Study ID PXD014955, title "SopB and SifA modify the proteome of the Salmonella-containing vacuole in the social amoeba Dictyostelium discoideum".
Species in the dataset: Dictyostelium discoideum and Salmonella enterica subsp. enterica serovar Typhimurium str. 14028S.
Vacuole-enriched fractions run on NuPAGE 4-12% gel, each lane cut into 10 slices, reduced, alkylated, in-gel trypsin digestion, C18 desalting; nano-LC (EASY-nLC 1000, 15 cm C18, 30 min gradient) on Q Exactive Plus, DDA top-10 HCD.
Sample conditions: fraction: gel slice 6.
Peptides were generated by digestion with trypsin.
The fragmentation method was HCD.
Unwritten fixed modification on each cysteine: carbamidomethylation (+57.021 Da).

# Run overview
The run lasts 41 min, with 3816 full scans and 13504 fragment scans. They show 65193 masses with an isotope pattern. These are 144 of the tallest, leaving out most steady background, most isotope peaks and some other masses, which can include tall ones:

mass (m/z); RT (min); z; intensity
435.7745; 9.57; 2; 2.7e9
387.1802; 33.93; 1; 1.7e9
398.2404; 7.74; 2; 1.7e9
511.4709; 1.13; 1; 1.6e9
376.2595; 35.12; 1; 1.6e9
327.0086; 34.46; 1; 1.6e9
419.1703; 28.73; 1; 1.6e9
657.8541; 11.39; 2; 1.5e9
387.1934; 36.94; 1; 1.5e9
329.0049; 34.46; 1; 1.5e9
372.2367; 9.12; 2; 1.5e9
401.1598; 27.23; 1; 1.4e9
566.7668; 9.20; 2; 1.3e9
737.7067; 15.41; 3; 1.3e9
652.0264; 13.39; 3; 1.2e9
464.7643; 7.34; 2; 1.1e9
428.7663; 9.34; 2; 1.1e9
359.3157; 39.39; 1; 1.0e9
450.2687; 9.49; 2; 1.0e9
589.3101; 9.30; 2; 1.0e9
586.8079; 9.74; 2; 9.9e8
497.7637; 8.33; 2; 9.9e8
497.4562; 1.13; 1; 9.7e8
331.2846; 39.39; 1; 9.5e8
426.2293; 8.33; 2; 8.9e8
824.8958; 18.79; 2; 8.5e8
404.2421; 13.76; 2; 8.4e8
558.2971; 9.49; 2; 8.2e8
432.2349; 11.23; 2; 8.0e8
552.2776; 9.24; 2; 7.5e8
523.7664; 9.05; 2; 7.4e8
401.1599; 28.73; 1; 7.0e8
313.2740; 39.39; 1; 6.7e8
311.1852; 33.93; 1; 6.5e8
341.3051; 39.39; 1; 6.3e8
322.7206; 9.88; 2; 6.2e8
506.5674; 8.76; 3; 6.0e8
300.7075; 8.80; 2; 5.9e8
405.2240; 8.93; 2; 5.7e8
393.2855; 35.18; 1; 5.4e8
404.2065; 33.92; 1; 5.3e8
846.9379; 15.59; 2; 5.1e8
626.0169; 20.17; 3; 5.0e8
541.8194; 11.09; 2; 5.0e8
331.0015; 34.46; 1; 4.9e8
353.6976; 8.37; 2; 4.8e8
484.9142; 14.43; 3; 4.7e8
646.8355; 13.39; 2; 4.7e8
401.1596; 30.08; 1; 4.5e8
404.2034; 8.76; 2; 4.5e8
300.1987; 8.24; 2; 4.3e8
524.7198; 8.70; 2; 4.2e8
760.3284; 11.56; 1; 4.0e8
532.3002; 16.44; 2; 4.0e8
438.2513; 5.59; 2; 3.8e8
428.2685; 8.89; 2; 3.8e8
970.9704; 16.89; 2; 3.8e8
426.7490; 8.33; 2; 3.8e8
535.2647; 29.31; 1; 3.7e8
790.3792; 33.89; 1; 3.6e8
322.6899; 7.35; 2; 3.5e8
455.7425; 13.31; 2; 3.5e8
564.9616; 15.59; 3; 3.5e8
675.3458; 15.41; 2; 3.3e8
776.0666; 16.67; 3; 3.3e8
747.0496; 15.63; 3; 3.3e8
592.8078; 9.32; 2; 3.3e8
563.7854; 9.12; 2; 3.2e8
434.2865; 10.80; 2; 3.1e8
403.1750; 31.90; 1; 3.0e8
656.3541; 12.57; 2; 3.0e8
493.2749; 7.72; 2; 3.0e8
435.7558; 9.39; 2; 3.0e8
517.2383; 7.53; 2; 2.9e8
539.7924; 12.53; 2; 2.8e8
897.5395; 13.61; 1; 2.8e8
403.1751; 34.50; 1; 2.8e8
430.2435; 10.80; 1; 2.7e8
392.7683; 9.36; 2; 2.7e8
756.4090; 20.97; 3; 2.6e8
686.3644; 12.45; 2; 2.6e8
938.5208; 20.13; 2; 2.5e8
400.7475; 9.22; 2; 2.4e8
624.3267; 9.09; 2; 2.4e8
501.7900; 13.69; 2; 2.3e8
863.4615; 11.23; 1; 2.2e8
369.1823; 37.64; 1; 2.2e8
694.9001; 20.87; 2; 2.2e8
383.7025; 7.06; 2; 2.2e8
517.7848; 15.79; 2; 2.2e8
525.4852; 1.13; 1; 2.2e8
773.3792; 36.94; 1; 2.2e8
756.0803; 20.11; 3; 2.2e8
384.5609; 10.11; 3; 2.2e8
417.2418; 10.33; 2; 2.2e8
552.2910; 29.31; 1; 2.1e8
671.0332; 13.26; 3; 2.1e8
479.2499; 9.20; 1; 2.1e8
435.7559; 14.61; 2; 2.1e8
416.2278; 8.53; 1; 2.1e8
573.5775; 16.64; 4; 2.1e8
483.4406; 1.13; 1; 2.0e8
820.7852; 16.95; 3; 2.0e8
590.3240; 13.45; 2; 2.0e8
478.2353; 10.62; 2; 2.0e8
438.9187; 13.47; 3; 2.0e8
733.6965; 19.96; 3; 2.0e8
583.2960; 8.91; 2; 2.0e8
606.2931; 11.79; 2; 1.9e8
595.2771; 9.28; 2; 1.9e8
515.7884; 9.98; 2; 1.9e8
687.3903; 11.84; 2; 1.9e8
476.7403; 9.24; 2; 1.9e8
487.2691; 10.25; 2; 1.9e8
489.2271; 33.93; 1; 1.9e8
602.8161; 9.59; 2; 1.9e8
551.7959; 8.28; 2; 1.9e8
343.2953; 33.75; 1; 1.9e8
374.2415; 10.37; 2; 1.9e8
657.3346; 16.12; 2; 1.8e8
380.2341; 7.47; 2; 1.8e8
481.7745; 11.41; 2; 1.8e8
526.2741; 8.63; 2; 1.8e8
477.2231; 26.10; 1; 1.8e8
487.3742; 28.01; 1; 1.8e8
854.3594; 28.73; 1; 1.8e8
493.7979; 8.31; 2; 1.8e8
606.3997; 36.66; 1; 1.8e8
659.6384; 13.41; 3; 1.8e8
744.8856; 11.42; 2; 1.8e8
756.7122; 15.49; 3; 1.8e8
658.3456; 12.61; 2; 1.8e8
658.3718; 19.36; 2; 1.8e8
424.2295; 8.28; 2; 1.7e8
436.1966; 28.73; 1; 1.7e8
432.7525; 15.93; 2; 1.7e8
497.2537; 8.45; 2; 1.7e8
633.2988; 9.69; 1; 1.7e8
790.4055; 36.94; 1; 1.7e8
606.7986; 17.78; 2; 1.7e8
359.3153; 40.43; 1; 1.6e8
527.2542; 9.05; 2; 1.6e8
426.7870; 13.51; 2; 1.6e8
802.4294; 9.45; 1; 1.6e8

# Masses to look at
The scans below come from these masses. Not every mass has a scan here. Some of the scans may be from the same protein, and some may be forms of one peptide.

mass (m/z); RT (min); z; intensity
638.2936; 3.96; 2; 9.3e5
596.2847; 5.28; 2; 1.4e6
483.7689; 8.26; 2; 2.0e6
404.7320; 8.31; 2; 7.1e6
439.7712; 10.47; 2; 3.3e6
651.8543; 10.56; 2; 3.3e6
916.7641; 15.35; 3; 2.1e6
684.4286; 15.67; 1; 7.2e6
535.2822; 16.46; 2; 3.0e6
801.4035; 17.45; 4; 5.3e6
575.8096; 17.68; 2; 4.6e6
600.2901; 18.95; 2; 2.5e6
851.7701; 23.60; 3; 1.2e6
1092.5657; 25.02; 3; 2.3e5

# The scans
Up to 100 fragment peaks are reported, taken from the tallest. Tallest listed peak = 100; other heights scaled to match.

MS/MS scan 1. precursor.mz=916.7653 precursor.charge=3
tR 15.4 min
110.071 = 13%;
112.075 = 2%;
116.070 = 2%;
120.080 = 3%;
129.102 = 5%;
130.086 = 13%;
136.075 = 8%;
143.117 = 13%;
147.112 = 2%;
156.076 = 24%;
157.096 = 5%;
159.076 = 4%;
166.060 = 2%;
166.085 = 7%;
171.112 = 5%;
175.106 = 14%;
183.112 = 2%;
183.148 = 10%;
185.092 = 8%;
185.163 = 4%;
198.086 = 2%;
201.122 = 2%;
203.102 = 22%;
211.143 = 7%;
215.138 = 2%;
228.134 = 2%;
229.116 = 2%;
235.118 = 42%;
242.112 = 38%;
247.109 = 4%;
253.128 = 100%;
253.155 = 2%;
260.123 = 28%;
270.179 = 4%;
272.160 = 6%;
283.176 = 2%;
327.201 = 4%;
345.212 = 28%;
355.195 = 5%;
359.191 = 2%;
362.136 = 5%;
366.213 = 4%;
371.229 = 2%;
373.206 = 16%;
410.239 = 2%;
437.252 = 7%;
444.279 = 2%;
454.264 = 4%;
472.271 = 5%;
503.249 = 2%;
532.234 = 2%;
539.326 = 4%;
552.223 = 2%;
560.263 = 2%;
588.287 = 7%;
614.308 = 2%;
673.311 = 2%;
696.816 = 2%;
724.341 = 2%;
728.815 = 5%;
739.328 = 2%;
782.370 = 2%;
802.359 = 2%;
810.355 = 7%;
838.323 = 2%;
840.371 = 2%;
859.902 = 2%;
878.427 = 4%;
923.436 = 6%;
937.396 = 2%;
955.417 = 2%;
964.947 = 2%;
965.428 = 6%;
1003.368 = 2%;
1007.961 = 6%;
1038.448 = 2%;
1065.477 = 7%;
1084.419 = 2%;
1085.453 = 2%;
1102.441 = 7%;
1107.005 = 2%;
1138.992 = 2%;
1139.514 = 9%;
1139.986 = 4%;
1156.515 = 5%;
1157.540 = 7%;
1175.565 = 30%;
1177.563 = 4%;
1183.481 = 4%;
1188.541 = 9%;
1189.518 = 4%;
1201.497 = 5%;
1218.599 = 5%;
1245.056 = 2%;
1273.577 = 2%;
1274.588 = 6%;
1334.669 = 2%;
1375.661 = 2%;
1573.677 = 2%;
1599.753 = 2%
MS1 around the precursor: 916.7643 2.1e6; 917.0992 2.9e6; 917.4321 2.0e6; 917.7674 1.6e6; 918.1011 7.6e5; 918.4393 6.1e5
Top candidate: TTGIVM[Oxidation]DSGDGVSHTVPIYEGYSLPH (very strong, 99%)
Source protein: Actin-3 (act3, P07829)
Peak assignments: 156.076 (y(1)+ +H), 253.128 (y(2)+ +P), 366.213 (y(3)+ +L), 802.359 (y(7)+), 965.428 (y(8)+ +Y), 1175.565 (y(10)+ +PI), 588.287 (y(10)++), 1375.661 (y(12)+ +TV), 1599.753 (y(14)+ +SH), 878.427 (y(16)++ +GV), 1007.961 (y(19)++ +SGD), 1065.477 (y(20)++ +D), 1138.992 (y(21)++ +M[Oxidation]), 1188.541 (y(22)++ +V), 1245.056 (y(23)++ +I), 1273.577 (y(24)++ +G), 203.102 (b(2)+ +TT), 260.123 (b(3)+ +G), 373.206 (b(4)+ +I), 472.271 (b(5)+ +V), 1573.677 (b(16)+), 235.118 (y(2)-H2O+), 1157.540 (y(10)-H2O+), 1107.005 (y(21)-CH4SO++), 185.092 (b(2)-H2O+), 242.112 (b(3)-H2O+), 355.195 (b(4)-H2O+), 454.264 (b(5)-H2O+), 728.815 (b(15)-H2O++), 964.947 (b(19)-H2O++), 1139.514 (b(22)-H2O++), 175.106 (a(2)+), 345.212 (a(4)+), 444.279 (a(5)+), 129.102 (internal GV-CO), 143.117 (internal GI-CO), 157.096 (internal GV), 159.076 (internal TG), 171.112 (internal GI), 183.112 (internal TV-H2O), 183.148 (internal PI-CO), 201.122 (internal TV), 211.143 (internal PI), 247.109 (internal VM[Oxidation]), 270.179 (internal GIV), 272.160 (internal TGI), 362.136 (internal VM[Oxidation]D), 371.229 (internal TGIV), 503.249 (internal PIYE), 560.263 (internal PIYEG), 110.071 (H immonium), 136.075 (Y immonium)

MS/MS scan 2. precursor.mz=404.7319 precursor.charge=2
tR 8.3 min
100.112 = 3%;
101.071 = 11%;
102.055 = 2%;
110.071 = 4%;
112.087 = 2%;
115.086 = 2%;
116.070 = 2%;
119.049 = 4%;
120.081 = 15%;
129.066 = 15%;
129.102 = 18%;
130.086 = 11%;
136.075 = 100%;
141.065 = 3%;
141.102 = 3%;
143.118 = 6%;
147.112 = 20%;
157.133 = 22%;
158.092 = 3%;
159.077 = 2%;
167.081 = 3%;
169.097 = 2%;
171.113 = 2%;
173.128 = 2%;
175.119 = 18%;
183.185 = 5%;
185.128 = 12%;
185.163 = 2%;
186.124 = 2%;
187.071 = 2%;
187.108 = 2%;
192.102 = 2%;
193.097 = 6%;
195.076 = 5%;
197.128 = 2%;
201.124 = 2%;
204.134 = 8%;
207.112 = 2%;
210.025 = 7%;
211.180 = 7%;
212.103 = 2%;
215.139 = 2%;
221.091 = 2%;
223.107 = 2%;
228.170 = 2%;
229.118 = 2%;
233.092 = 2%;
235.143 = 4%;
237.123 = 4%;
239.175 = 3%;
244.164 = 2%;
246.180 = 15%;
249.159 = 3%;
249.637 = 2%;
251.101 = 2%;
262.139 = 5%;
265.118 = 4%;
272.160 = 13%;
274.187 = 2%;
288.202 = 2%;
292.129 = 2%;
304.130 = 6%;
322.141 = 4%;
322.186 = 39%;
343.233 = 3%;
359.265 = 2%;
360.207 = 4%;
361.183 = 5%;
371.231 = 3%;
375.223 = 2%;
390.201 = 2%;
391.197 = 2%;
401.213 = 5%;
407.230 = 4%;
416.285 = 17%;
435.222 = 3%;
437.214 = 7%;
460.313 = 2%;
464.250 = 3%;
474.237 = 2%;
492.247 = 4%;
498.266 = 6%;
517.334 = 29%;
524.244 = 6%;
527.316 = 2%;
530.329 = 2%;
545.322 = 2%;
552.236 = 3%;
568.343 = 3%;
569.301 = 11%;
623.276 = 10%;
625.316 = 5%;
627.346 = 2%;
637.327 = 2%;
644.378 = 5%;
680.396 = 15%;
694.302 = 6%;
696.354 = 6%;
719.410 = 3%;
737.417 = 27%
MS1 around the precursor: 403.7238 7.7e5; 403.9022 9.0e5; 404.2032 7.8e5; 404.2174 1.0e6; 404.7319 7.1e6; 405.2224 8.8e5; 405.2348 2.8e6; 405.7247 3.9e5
Top candidate: AGYTGLVK (very strong, 99%)
Source protein: Enolase A (enoA, Q54RK5)
Peak assignments: 147.112 (y(1)+ +K), 246.180 (y(2)+ +V), 359.265 (y(3)+ +L), 416.285 (y(4)+ +G), 517.334 (y(5)+ +T), 680.396 (y(6)+ +Y), 737.417 (y(7)+ +G), 129.066 (b(2)+ +AG), 292.129 (b(3)+ +Y), 129.102 (y(1)-H2O+), 130.086 (y(1)-NH3+), 228.170 (y(2)-H2O+), 719.410 (y(7)-H2O+), 360.207 (y(7)-H2O++), 101.071 (a(2)+), 272.160 (internal TGL), 304.130 (internal GYT-H2O), 322.141 (internal GYT), 435.222 (internal YTGL), 136.075 (Y immonium)

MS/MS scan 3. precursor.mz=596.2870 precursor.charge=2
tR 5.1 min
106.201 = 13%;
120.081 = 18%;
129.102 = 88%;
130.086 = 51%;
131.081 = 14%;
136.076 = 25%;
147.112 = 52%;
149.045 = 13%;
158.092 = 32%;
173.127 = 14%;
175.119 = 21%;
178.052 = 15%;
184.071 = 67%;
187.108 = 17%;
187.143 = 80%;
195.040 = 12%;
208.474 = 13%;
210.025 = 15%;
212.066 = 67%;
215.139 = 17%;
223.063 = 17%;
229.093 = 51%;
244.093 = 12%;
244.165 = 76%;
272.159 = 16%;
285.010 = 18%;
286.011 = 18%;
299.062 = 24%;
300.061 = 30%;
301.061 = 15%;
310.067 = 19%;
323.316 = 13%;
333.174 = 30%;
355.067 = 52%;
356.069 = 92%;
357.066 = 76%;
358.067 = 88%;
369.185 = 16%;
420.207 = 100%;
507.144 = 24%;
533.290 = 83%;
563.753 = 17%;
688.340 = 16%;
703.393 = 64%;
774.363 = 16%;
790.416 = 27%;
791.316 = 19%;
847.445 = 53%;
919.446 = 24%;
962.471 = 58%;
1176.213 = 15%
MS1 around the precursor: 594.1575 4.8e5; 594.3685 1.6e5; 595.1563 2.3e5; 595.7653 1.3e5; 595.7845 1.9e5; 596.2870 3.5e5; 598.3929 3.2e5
Top candidate: NNDGSAVISGEK with an M+1 precursor (very strong, 99%)
Source protein: Enolase A (enoA, Q54RK5)
Peak assignments: 147.112 (y(1)+ +K), 333.174 (y(3)+ +GE), 420.207 (y(4)+ +S), 533.290 (y(5)+ +I), 703.393 (y(7)+ +AV), 790.416 (y(8)+ +S), 847.445 (y(9)+ +G), 962.471 (y(10)+ +D), 229.093 (b(2)+ +NN), 129.102 (y(1)-H2O+), 130.086 (y(1)-NH3+), 212.066 (b(2)-NH3+)

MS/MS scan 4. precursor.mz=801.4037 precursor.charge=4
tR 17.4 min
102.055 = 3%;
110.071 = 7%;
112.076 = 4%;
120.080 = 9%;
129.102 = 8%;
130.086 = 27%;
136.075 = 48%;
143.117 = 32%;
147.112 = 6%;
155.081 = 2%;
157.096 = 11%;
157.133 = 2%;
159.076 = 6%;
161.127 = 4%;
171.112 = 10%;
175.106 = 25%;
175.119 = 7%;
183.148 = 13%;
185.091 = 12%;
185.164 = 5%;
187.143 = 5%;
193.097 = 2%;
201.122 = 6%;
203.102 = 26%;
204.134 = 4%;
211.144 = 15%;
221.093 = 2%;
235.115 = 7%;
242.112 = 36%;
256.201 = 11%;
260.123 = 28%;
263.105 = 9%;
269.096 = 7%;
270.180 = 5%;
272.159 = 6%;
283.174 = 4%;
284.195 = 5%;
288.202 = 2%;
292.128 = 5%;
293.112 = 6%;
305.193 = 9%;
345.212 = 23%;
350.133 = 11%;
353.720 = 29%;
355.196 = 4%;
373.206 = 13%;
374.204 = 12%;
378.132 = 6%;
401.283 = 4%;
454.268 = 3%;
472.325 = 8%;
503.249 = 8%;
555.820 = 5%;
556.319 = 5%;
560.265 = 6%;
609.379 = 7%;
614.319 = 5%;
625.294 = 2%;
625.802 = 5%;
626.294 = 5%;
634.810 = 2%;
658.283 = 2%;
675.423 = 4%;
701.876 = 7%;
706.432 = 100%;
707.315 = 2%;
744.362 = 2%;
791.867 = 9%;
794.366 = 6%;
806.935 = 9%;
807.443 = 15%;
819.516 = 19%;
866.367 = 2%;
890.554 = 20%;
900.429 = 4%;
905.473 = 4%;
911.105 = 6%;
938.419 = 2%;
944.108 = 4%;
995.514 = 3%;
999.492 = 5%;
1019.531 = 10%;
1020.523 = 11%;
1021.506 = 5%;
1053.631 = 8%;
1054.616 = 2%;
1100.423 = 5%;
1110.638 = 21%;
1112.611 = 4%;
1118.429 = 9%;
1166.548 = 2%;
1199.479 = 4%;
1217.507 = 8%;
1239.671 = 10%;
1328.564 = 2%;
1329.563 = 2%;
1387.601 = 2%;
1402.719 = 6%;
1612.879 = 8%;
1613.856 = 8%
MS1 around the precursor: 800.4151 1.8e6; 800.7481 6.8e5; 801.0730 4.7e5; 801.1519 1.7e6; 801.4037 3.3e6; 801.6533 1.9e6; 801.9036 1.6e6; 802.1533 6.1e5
Top candidate: TTGIVM[Oxidation]DSGDGVSHTVPIYEGYSLPHAILR with an M+1 precursor (strong, 90%)
Source protein: Actin-3 (act3, P07829)
Peak assignments: 175.119 (y(1)+ +R), 288.202 (y(2)+ +L), 401.283 (y(3)+ +I), 472.325 (y(4)+ +A), 609.379 (y(5)+ +H), 305.193 (y(5)++), 706.432 (y(6)+ +P), 353.720 (y(6)++), 819.516 (y(7)+ +L), 203.102 (b(2)+ +TT), 260.123 (b(3)+ +G), 373.206 (b(4)+ +I), 185.091 (b(2)-H2O+), 242.112 (b(3)-H2O+), 355.196 (b(4)-H2O+), 454.268 (b(5)-H2O+), 175.106 (a(2)+), 345.212 (a(4)+), 129.102 (internal GV-CO), 143.117 (internal GI-CO), 157.096 (internal GV), 159.076 (internal TG), 171.112 (internal GI), 183.148 (internal PI-CO), 193.097 (internal GY-CO), 201.122 (internal TV), 211.144 (internal PI), 221.093 (internal GY), 270.180 (internal GIV), 272.159 (internal TGI), 293.112 (internal YE), 350.133 (internal YEG), 374.204 (internal PIY), 503.249 (internal PIYE), 560.265 (internal PIYEG), 102.055 (E immonium), 110.071 (H immonium), 136.075 (Y immonium)

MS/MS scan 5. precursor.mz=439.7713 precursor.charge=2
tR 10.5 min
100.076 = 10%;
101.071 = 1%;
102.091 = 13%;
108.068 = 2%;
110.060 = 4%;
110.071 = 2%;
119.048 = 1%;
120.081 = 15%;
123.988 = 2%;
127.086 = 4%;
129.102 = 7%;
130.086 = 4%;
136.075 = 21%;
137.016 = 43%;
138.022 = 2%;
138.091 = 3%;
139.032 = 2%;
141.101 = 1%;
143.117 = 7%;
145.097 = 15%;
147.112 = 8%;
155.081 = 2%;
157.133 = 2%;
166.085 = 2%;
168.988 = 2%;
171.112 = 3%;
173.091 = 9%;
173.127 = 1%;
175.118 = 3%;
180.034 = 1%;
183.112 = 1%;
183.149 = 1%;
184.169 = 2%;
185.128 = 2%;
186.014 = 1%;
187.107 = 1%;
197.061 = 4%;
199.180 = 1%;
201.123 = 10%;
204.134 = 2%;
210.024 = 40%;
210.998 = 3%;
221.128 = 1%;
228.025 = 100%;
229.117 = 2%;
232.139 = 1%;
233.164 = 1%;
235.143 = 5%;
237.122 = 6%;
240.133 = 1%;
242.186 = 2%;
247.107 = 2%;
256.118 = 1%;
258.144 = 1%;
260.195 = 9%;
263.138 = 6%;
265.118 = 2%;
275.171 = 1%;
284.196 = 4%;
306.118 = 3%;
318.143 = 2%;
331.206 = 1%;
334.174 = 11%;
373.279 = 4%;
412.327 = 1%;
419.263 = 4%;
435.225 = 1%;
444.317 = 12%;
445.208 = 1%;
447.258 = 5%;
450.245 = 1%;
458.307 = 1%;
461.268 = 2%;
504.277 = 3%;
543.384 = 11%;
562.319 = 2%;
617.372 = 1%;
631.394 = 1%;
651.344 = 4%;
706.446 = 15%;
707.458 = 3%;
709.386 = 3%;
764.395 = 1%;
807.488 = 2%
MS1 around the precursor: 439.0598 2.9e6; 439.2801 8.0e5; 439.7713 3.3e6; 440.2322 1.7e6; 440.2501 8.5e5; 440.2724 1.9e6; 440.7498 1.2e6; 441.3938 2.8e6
Top candidate: ATYVAIIK (very strong, 98%)
Source protein: J domain-containing protein (DDB_G0289991, Q54GQ7)
Peak assignments: 147.112 (y(1)+ +K), 260.195 (y(2)+ +I), 373.279 (y(3)+ +I), 444.317 (y(4)+ +A), 543.384 (y(5)+ +V), 706.446 (y(6)+ +Y), 807.488 (y(7)+ +T), 173.091 (b(2)+ +AT), 435.225 (b(4)+ +YV), 129.102 (y(1)-H2O+), 130.086 (y(1)-NH3+), 242.186 (y(2)-H2O+), 155.081 (b(2)-H2O+), 318.143 (b(3)-H2O+), 145.097 (a(2)+), 284.196 (internal VAI), 334.174 (internal YVA), 447.258 (internal YVAI), 136.075 (Y immonium)

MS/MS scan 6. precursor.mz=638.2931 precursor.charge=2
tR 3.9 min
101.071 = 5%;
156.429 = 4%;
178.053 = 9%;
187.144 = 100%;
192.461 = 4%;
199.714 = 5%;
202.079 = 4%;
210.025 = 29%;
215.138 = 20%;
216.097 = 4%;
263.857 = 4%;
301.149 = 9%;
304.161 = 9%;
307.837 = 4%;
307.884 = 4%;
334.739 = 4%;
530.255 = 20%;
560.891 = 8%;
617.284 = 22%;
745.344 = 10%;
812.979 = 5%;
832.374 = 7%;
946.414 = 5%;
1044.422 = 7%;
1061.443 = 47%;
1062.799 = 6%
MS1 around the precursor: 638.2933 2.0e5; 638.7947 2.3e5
Top candidate: TIDNSQSPEER (very strong, 99%)
Source protein: J domain-containing protein (DDB_G0289991, Q54GQ7)
Peak assignments: 304.161 (y(2)+ +ER), 530.255 (y(4)+ +PE), 617.284 (y(5)+ +S), 745.344 (y(6)+ +Q), 832.374 (y(7)+ +S), 946.414 (y(8)+ +N), 1061.443 (y(9)+ +D), 215.138 (b(2)+ +TI), 1044.422 (y(9)-NH3+), 187.144 (a(2)+), 202.079 (internal NS), 216.097 (internal SQ), 101.071 (Q immonium)

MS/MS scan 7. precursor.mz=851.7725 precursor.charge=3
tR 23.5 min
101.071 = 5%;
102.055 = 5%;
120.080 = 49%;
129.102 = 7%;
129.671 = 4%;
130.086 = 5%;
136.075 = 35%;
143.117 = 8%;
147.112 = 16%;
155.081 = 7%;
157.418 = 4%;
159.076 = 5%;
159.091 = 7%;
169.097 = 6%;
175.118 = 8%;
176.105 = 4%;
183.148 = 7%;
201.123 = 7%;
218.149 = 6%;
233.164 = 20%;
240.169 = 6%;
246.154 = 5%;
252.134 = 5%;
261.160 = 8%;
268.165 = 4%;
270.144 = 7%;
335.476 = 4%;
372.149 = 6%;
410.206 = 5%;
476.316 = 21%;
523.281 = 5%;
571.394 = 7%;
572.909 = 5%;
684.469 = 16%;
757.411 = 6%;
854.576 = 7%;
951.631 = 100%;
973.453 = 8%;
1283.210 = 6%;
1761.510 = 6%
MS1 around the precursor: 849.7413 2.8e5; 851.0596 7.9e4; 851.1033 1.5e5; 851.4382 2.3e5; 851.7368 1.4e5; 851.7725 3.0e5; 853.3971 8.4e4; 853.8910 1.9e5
Top candidate: AGENPAATTYM[Oxidation]YDTVPGIILLVAR with an M+1 precursor (strong, 90%)
Source protein: GPR180/TMEM145 transmembrane domain-containing protein (DDB_G0291340, Q54EU0)
Peak assignments: 175.118 (y(1)+ +R), 246.154 (y(2)+ +A), 571.394 (y(5)+ +LLV), 684.469 (y(6)+ +I), 854.576 (y(8)+ +GI), 951.631 (y(9)+ +P), 476.316 (y(9)++), 372.149 (b(4)+), 101.071 (a(2)+), 155.081 (internal PG), 169.097 (internal PA), 201.123 (internal TV), 268.165 (internal PGI), 102.055 (E immonium), 136.075 (Y immonium)

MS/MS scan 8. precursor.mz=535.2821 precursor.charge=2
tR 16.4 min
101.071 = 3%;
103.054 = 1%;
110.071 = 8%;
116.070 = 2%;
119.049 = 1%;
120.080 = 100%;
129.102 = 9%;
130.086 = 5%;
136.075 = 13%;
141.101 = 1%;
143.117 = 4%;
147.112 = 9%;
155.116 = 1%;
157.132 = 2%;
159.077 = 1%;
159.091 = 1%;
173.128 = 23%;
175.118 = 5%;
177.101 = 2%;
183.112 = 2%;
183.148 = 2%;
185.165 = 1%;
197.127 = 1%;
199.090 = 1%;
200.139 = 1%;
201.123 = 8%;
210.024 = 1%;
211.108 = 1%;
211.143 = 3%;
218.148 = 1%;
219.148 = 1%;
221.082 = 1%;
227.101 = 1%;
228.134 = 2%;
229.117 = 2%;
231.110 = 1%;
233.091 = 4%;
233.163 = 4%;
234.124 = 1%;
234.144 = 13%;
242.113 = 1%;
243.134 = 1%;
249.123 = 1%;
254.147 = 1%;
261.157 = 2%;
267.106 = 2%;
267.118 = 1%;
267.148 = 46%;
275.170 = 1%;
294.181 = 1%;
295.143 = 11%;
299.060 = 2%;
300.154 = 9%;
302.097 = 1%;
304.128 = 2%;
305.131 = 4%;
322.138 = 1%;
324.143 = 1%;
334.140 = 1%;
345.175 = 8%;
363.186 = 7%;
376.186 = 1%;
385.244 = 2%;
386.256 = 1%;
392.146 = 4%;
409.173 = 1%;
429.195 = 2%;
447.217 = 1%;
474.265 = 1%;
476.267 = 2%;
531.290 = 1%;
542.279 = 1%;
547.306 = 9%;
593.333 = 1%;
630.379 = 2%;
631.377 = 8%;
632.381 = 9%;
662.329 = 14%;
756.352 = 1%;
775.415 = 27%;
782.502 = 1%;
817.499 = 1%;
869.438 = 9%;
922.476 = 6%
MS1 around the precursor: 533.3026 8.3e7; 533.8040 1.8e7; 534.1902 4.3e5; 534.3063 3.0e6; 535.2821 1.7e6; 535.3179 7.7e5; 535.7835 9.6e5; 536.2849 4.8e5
Top candidate: FFLDAIESK (very strong, 99%)
Source protein: Zinc finger CCCH domain-containing protein 15 homolog (DDB_G0292410, Q54DA5)
Peak assignments: 147.112 (y(1)+ +K), 234.144 (y(2)+ +S), 363.186 (y(3)+ +E), 476.267 (y(4)+ +I), 547.306 (y(5)+ +A), 662.329 (y(6)+ +D), 775.415 (y(7)+ +L), 922.476 (y(8)+ +F), 295.143 (b(2)+ +FF), 129.102 (y(1)-H2O+), 130.086 (y(1)-NH3+), 345.175 (y(3)-H2O+), 267.148 (a(2)+), 201.123 (internal LD-CO), 229.117 (internal LD), 233.163 (internal FL-CO), 243.134 (internal IE), 261.157 (internal FL), 300.154 (internal LDA), 376.186 (internal FLD), 429.195 (internal DAIE), 120.080 (F immonium)

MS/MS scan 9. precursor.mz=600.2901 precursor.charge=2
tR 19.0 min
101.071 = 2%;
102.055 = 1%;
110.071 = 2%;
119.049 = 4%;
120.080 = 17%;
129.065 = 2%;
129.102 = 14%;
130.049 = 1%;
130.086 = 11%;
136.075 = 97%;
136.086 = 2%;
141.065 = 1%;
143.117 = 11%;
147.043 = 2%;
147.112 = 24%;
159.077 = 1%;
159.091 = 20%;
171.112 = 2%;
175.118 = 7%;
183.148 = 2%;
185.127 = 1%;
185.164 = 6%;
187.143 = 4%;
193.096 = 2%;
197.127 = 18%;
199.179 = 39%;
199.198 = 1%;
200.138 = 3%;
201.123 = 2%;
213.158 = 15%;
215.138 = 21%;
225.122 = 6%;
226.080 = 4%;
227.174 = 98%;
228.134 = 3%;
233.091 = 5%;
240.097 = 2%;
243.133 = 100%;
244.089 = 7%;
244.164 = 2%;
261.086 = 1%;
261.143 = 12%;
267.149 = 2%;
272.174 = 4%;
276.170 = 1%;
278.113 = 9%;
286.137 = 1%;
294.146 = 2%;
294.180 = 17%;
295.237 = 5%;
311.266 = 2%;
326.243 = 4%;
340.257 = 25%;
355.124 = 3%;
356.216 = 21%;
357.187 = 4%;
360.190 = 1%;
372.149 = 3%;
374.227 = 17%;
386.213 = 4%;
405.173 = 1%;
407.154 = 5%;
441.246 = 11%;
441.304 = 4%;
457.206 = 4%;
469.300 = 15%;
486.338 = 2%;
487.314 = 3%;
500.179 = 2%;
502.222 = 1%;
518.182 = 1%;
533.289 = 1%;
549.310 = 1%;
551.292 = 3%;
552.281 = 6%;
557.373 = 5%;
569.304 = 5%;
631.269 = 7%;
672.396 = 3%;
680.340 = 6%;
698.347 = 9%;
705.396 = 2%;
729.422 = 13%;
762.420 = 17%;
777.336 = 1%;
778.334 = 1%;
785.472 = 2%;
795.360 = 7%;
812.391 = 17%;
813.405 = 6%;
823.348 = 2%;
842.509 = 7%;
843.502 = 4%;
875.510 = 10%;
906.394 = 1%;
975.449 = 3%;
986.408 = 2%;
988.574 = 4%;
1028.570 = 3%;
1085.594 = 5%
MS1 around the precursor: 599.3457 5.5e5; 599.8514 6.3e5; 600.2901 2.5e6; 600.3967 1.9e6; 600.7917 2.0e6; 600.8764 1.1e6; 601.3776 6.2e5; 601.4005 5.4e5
Top candidate: [Gln->pyro-Glu]-QLYNEQFFK (very strong, 99%)
Source protein: J domain-containing protein (DDB_G0289991, Q54GQ7)
Peak assignments: 147.112 (y(1)+ +K), 294.180 (y(2)+ +F), 441.246 (y(3)+ +F), 569.304 (y(4)+ +Q), 698.347 (y(5)+ +E), 812.391 (y(6)+ +N), 975.449 (y(7)+ +Y), 225.122 (b(2)+ +[Gln->pyro-Glu]-QL), 502.222 (b(4)+ +YN), 631.269 (b(5)+ +E), 906.394 (b(7)+ +QF), 129.102 (y(1)-H2O+), 130.086 (y(1)-NH3+), 276.170 (y(2)-H2O+), 551.292 (y(4)-H2O+), 552.281 (y(4)-NH3+), 680.340 (y(5)-H2O+), 795.360 (y(6)-NH3+), 197.127 (a(2)+), 360.190 (a(3)+), 372.149 (internal NEQ), 405.173 (internal EQF), 407.154 (internal YNE), 101.071 (Q immonium), 102.055 (E immonium), 120.080 (F immonium), 136.075 (Y immonium)

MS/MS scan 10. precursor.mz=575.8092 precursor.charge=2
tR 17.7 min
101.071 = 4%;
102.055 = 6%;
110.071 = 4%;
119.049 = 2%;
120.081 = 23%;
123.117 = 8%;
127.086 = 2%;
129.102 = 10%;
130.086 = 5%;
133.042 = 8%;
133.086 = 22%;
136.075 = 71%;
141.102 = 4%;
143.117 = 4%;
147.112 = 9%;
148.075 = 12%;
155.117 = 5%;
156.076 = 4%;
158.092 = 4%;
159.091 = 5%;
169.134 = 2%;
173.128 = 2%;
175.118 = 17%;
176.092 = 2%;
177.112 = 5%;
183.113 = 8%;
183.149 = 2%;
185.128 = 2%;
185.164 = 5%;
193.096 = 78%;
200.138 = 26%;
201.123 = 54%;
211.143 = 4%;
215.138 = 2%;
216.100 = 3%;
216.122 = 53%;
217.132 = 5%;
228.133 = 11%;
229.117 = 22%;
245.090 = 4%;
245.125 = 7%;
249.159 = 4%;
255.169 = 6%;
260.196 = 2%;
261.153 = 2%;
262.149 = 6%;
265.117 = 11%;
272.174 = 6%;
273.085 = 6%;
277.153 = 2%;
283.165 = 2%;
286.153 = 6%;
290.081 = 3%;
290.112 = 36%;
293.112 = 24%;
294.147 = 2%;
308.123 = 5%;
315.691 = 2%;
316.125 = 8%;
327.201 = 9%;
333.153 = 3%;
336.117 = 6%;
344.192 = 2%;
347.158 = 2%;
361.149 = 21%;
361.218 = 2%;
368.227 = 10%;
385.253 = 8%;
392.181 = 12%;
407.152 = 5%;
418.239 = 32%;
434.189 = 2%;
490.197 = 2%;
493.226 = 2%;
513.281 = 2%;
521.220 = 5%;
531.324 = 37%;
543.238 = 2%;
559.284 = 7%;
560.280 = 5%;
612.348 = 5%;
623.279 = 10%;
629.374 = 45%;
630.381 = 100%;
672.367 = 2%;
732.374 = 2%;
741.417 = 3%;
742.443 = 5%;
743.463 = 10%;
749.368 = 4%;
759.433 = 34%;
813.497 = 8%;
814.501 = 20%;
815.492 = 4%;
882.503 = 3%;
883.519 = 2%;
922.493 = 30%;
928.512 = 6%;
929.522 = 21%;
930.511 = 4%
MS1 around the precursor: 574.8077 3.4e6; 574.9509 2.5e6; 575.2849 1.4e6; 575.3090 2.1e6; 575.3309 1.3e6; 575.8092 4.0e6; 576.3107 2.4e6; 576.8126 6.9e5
Top candidate: DLYEVLGVSR (very strong, 99%)
Source protein: Heat shock protein DnaJ family protein (DDB_G0278789, Q54XR6)
Peak assignments: 175.118 (y(1)+ +R), 262.149 (y(2)+ +S), 361.218 (y(3)+ +V), 418.239 (y(4)+ +G), 531.324 (y(5)+ +L), 759.433 (y(7)+ +EV), 922.493 (y(8)+ +Y), 229.117 (b(2)+ +DL), 392.181 (b(3)+ +Y), 521.220 (b(4)+ +E), 158.092 (y(1)-NH3+), 245.125 (y(2)-NH3+), 344.192 (y(3)-NH3+), 741.417 (y(7)-H2O+), 201.123 (a(2)+), 493.226 (a(4)+), 102.055 (E immonium), 136.075 (Y immonium)

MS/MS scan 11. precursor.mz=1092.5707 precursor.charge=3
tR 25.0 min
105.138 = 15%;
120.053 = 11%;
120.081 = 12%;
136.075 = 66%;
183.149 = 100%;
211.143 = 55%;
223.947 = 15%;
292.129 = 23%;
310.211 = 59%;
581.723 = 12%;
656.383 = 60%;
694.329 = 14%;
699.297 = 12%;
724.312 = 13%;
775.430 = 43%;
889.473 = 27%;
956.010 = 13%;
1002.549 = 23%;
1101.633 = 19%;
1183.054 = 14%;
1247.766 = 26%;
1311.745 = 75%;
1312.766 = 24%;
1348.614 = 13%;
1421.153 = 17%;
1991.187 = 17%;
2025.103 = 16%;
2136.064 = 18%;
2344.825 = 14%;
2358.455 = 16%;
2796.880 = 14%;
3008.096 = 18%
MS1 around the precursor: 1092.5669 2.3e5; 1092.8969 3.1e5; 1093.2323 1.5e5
Top candidate: YQYSNEFVQSYLSGSPIPIVINPISM[Oxidation]AIK with an M+1 precursor (weak, 55%)
Source protein: J domain-containing protein (DDB_G0289991, Q54GQ7), if the peptide is right
Peak assignments: 775.430 (y(7)+), 889.473 (y(8)+ +N), 1002.549 (y(9)+ +I), 1101.633 (y(10)+ +V), 1311.745 (y(12)+ +PI), 656.383 (y(12)++), 292.129 (b(2)+ +YQ), 1247.766 (y(12)-CH4SO+), 310.211 (internal PIV), 120.081 (F immonium), 136.075 (Y immonium)

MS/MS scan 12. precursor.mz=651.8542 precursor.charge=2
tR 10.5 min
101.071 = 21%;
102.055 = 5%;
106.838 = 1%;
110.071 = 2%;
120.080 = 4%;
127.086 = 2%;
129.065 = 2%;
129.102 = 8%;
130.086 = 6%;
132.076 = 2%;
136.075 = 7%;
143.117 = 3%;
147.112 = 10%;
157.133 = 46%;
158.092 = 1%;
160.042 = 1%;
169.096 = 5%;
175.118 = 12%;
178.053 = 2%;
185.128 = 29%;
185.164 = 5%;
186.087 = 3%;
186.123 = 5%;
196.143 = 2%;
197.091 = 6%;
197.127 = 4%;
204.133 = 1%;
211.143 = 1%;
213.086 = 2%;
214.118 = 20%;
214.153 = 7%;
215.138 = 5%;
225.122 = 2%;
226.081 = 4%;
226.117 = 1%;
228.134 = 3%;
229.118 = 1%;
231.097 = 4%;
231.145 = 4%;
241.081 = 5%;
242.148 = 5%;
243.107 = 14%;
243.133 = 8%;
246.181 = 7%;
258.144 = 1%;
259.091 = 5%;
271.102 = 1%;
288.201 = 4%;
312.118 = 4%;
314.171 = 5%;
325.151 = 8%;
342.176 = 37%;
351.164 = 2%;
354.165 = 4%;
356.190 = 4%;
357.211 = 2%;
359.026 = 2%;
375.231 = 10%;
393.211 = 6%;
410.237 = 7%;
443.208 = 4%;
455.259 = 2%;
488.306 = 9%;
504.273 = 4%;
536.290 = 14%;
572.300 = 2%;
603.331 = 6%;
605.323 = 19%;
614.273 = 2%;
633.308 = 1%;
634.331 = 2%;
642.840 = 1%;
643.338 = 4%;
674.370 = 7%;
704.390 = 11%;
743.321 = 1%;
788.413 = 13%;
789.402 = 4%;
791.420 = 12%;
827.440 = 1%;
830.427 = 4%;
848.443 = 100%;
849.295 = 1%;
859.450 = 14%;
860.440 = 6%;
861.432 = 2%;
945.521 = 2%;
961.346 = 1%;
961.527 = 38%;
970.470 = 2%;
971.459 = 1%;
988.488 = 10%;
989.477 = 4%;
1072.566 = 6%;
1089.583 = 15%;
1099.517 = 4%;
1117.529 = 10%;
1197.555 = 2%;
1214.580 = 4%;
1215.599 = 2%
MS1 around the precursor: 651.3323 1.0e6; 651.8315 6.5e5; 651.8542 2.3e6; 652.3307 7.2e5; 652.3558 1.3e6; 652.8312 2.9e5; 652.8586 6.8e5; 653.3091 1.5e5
Top candidate: VNQIGSVTESIR (very strong, 99%)
Source protein: Enolase A (enoA, Q54RK5)
Peak assignments: 175.118 (y(1)+ +R), 288.201 (y(2)+ +I), 375.231 (y(3)+ +S), 504.273 (y(4)+ +E), 605.323 (y(5)+ +T), 704.390 (y(6)+ +V), 791.420 (y(7)+ +S), 848.443 (y(8)+ +G), 961.527 (y(9)+ +I), 1089.583 (y(10)+ +Q), 214.118 (b(2)+ +VN), 342.176 (b(3)+ +Q), 455.259 (b(4)+ +I), 158.092 (y(1)-NH3+), 830.427 (y(8)-H2O+), 1072.566 (y(10)-NH3+), 536.290 (y(10)-H2O++), 197.091 (b(2)-NH3+), 325.151 (b(3)-NH3+), 186.123 (a(2)+), 642.840 (p-H2O++), 643.338 (p-NH3++), 213.086 (internal TE-H2O), 214.153 (internal QI-CO), 231.097 (internal TE), 242.148 (internal QI), 243.107 (internal NQ), 258.144 (internal IGS), 356.190 (internal NQI), 357.211 (internal IGSV), 101.071 (Q immonium), 102.055 (E immonium)

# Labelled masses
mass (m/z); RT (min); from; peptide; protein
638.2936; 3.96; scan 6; TIDNSQSPEER; J domain-containing protein (Q54GQ7)
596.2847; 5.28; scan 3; NNDGSAVISGEK with an M+1 precursor; enoA
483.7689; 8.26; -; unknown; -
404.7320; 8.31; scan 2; AGYTGLVK; enoA
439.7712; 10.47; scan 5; ATYVAIIK; J domain-containing protein (Q54GQ7)
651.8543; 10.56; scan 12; VNQIGSVTESIR; enoA
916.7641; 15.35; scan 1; TTGIVM[Oxidation]DSGDGVSHTVPIYEGYSLPH; act3
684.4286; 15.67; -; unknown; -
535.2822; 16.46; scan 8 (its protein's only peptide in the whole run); FFLDAIESK; DDB_G0292410 (rests on one peptide)
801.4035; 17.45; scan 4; TTGIVM[Oxidation]DSGDGVSHTVPIYEGYSLPHAILR with an M+1 precursor; act3
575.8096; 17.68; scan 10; DLYEVLGVSR; Heat shock protein DnaJ family protein (Q54XR6)
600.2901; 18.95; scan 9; [Gln->pyro-Glu]-QLYNEQFFK; J domain-containing protein (Q54GQ7)
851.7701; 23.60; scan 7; AGENPAATTYM[Oxidation]YDTVPGIILLVAR with an M+1 precursor; GPR180/TMEM145 transmembrane domain-containing protein (Q54EU0)
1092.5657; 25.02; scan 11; YQYSNEFVQSYLSGSPIPIVINPISM[Oxidation]AIK with an M+1 precursor (uncertain); J domain-containing protein (Q54GQ7), if the peptide is right

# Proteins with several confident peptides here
- Scans 1 and 4: 2 peptides of Actin-3 (act3, P07829). These scans cover residues 149-178 of its 376 residues.
- Scans 2, 3 and 12: 3 peptides of Enolase A (enoA, Q54RK5). These scans cover residues 236-243, 267-278 and 347-358 of its 434 residues.
- Scans 5, 6 and 9: 3 peptides of J domain-containing protein (DDB_G0289991, Q54GQ7). These scans cover residues 52-59, 64-74 and 98-106 of its 400 residues. Scan 11 may belong here too.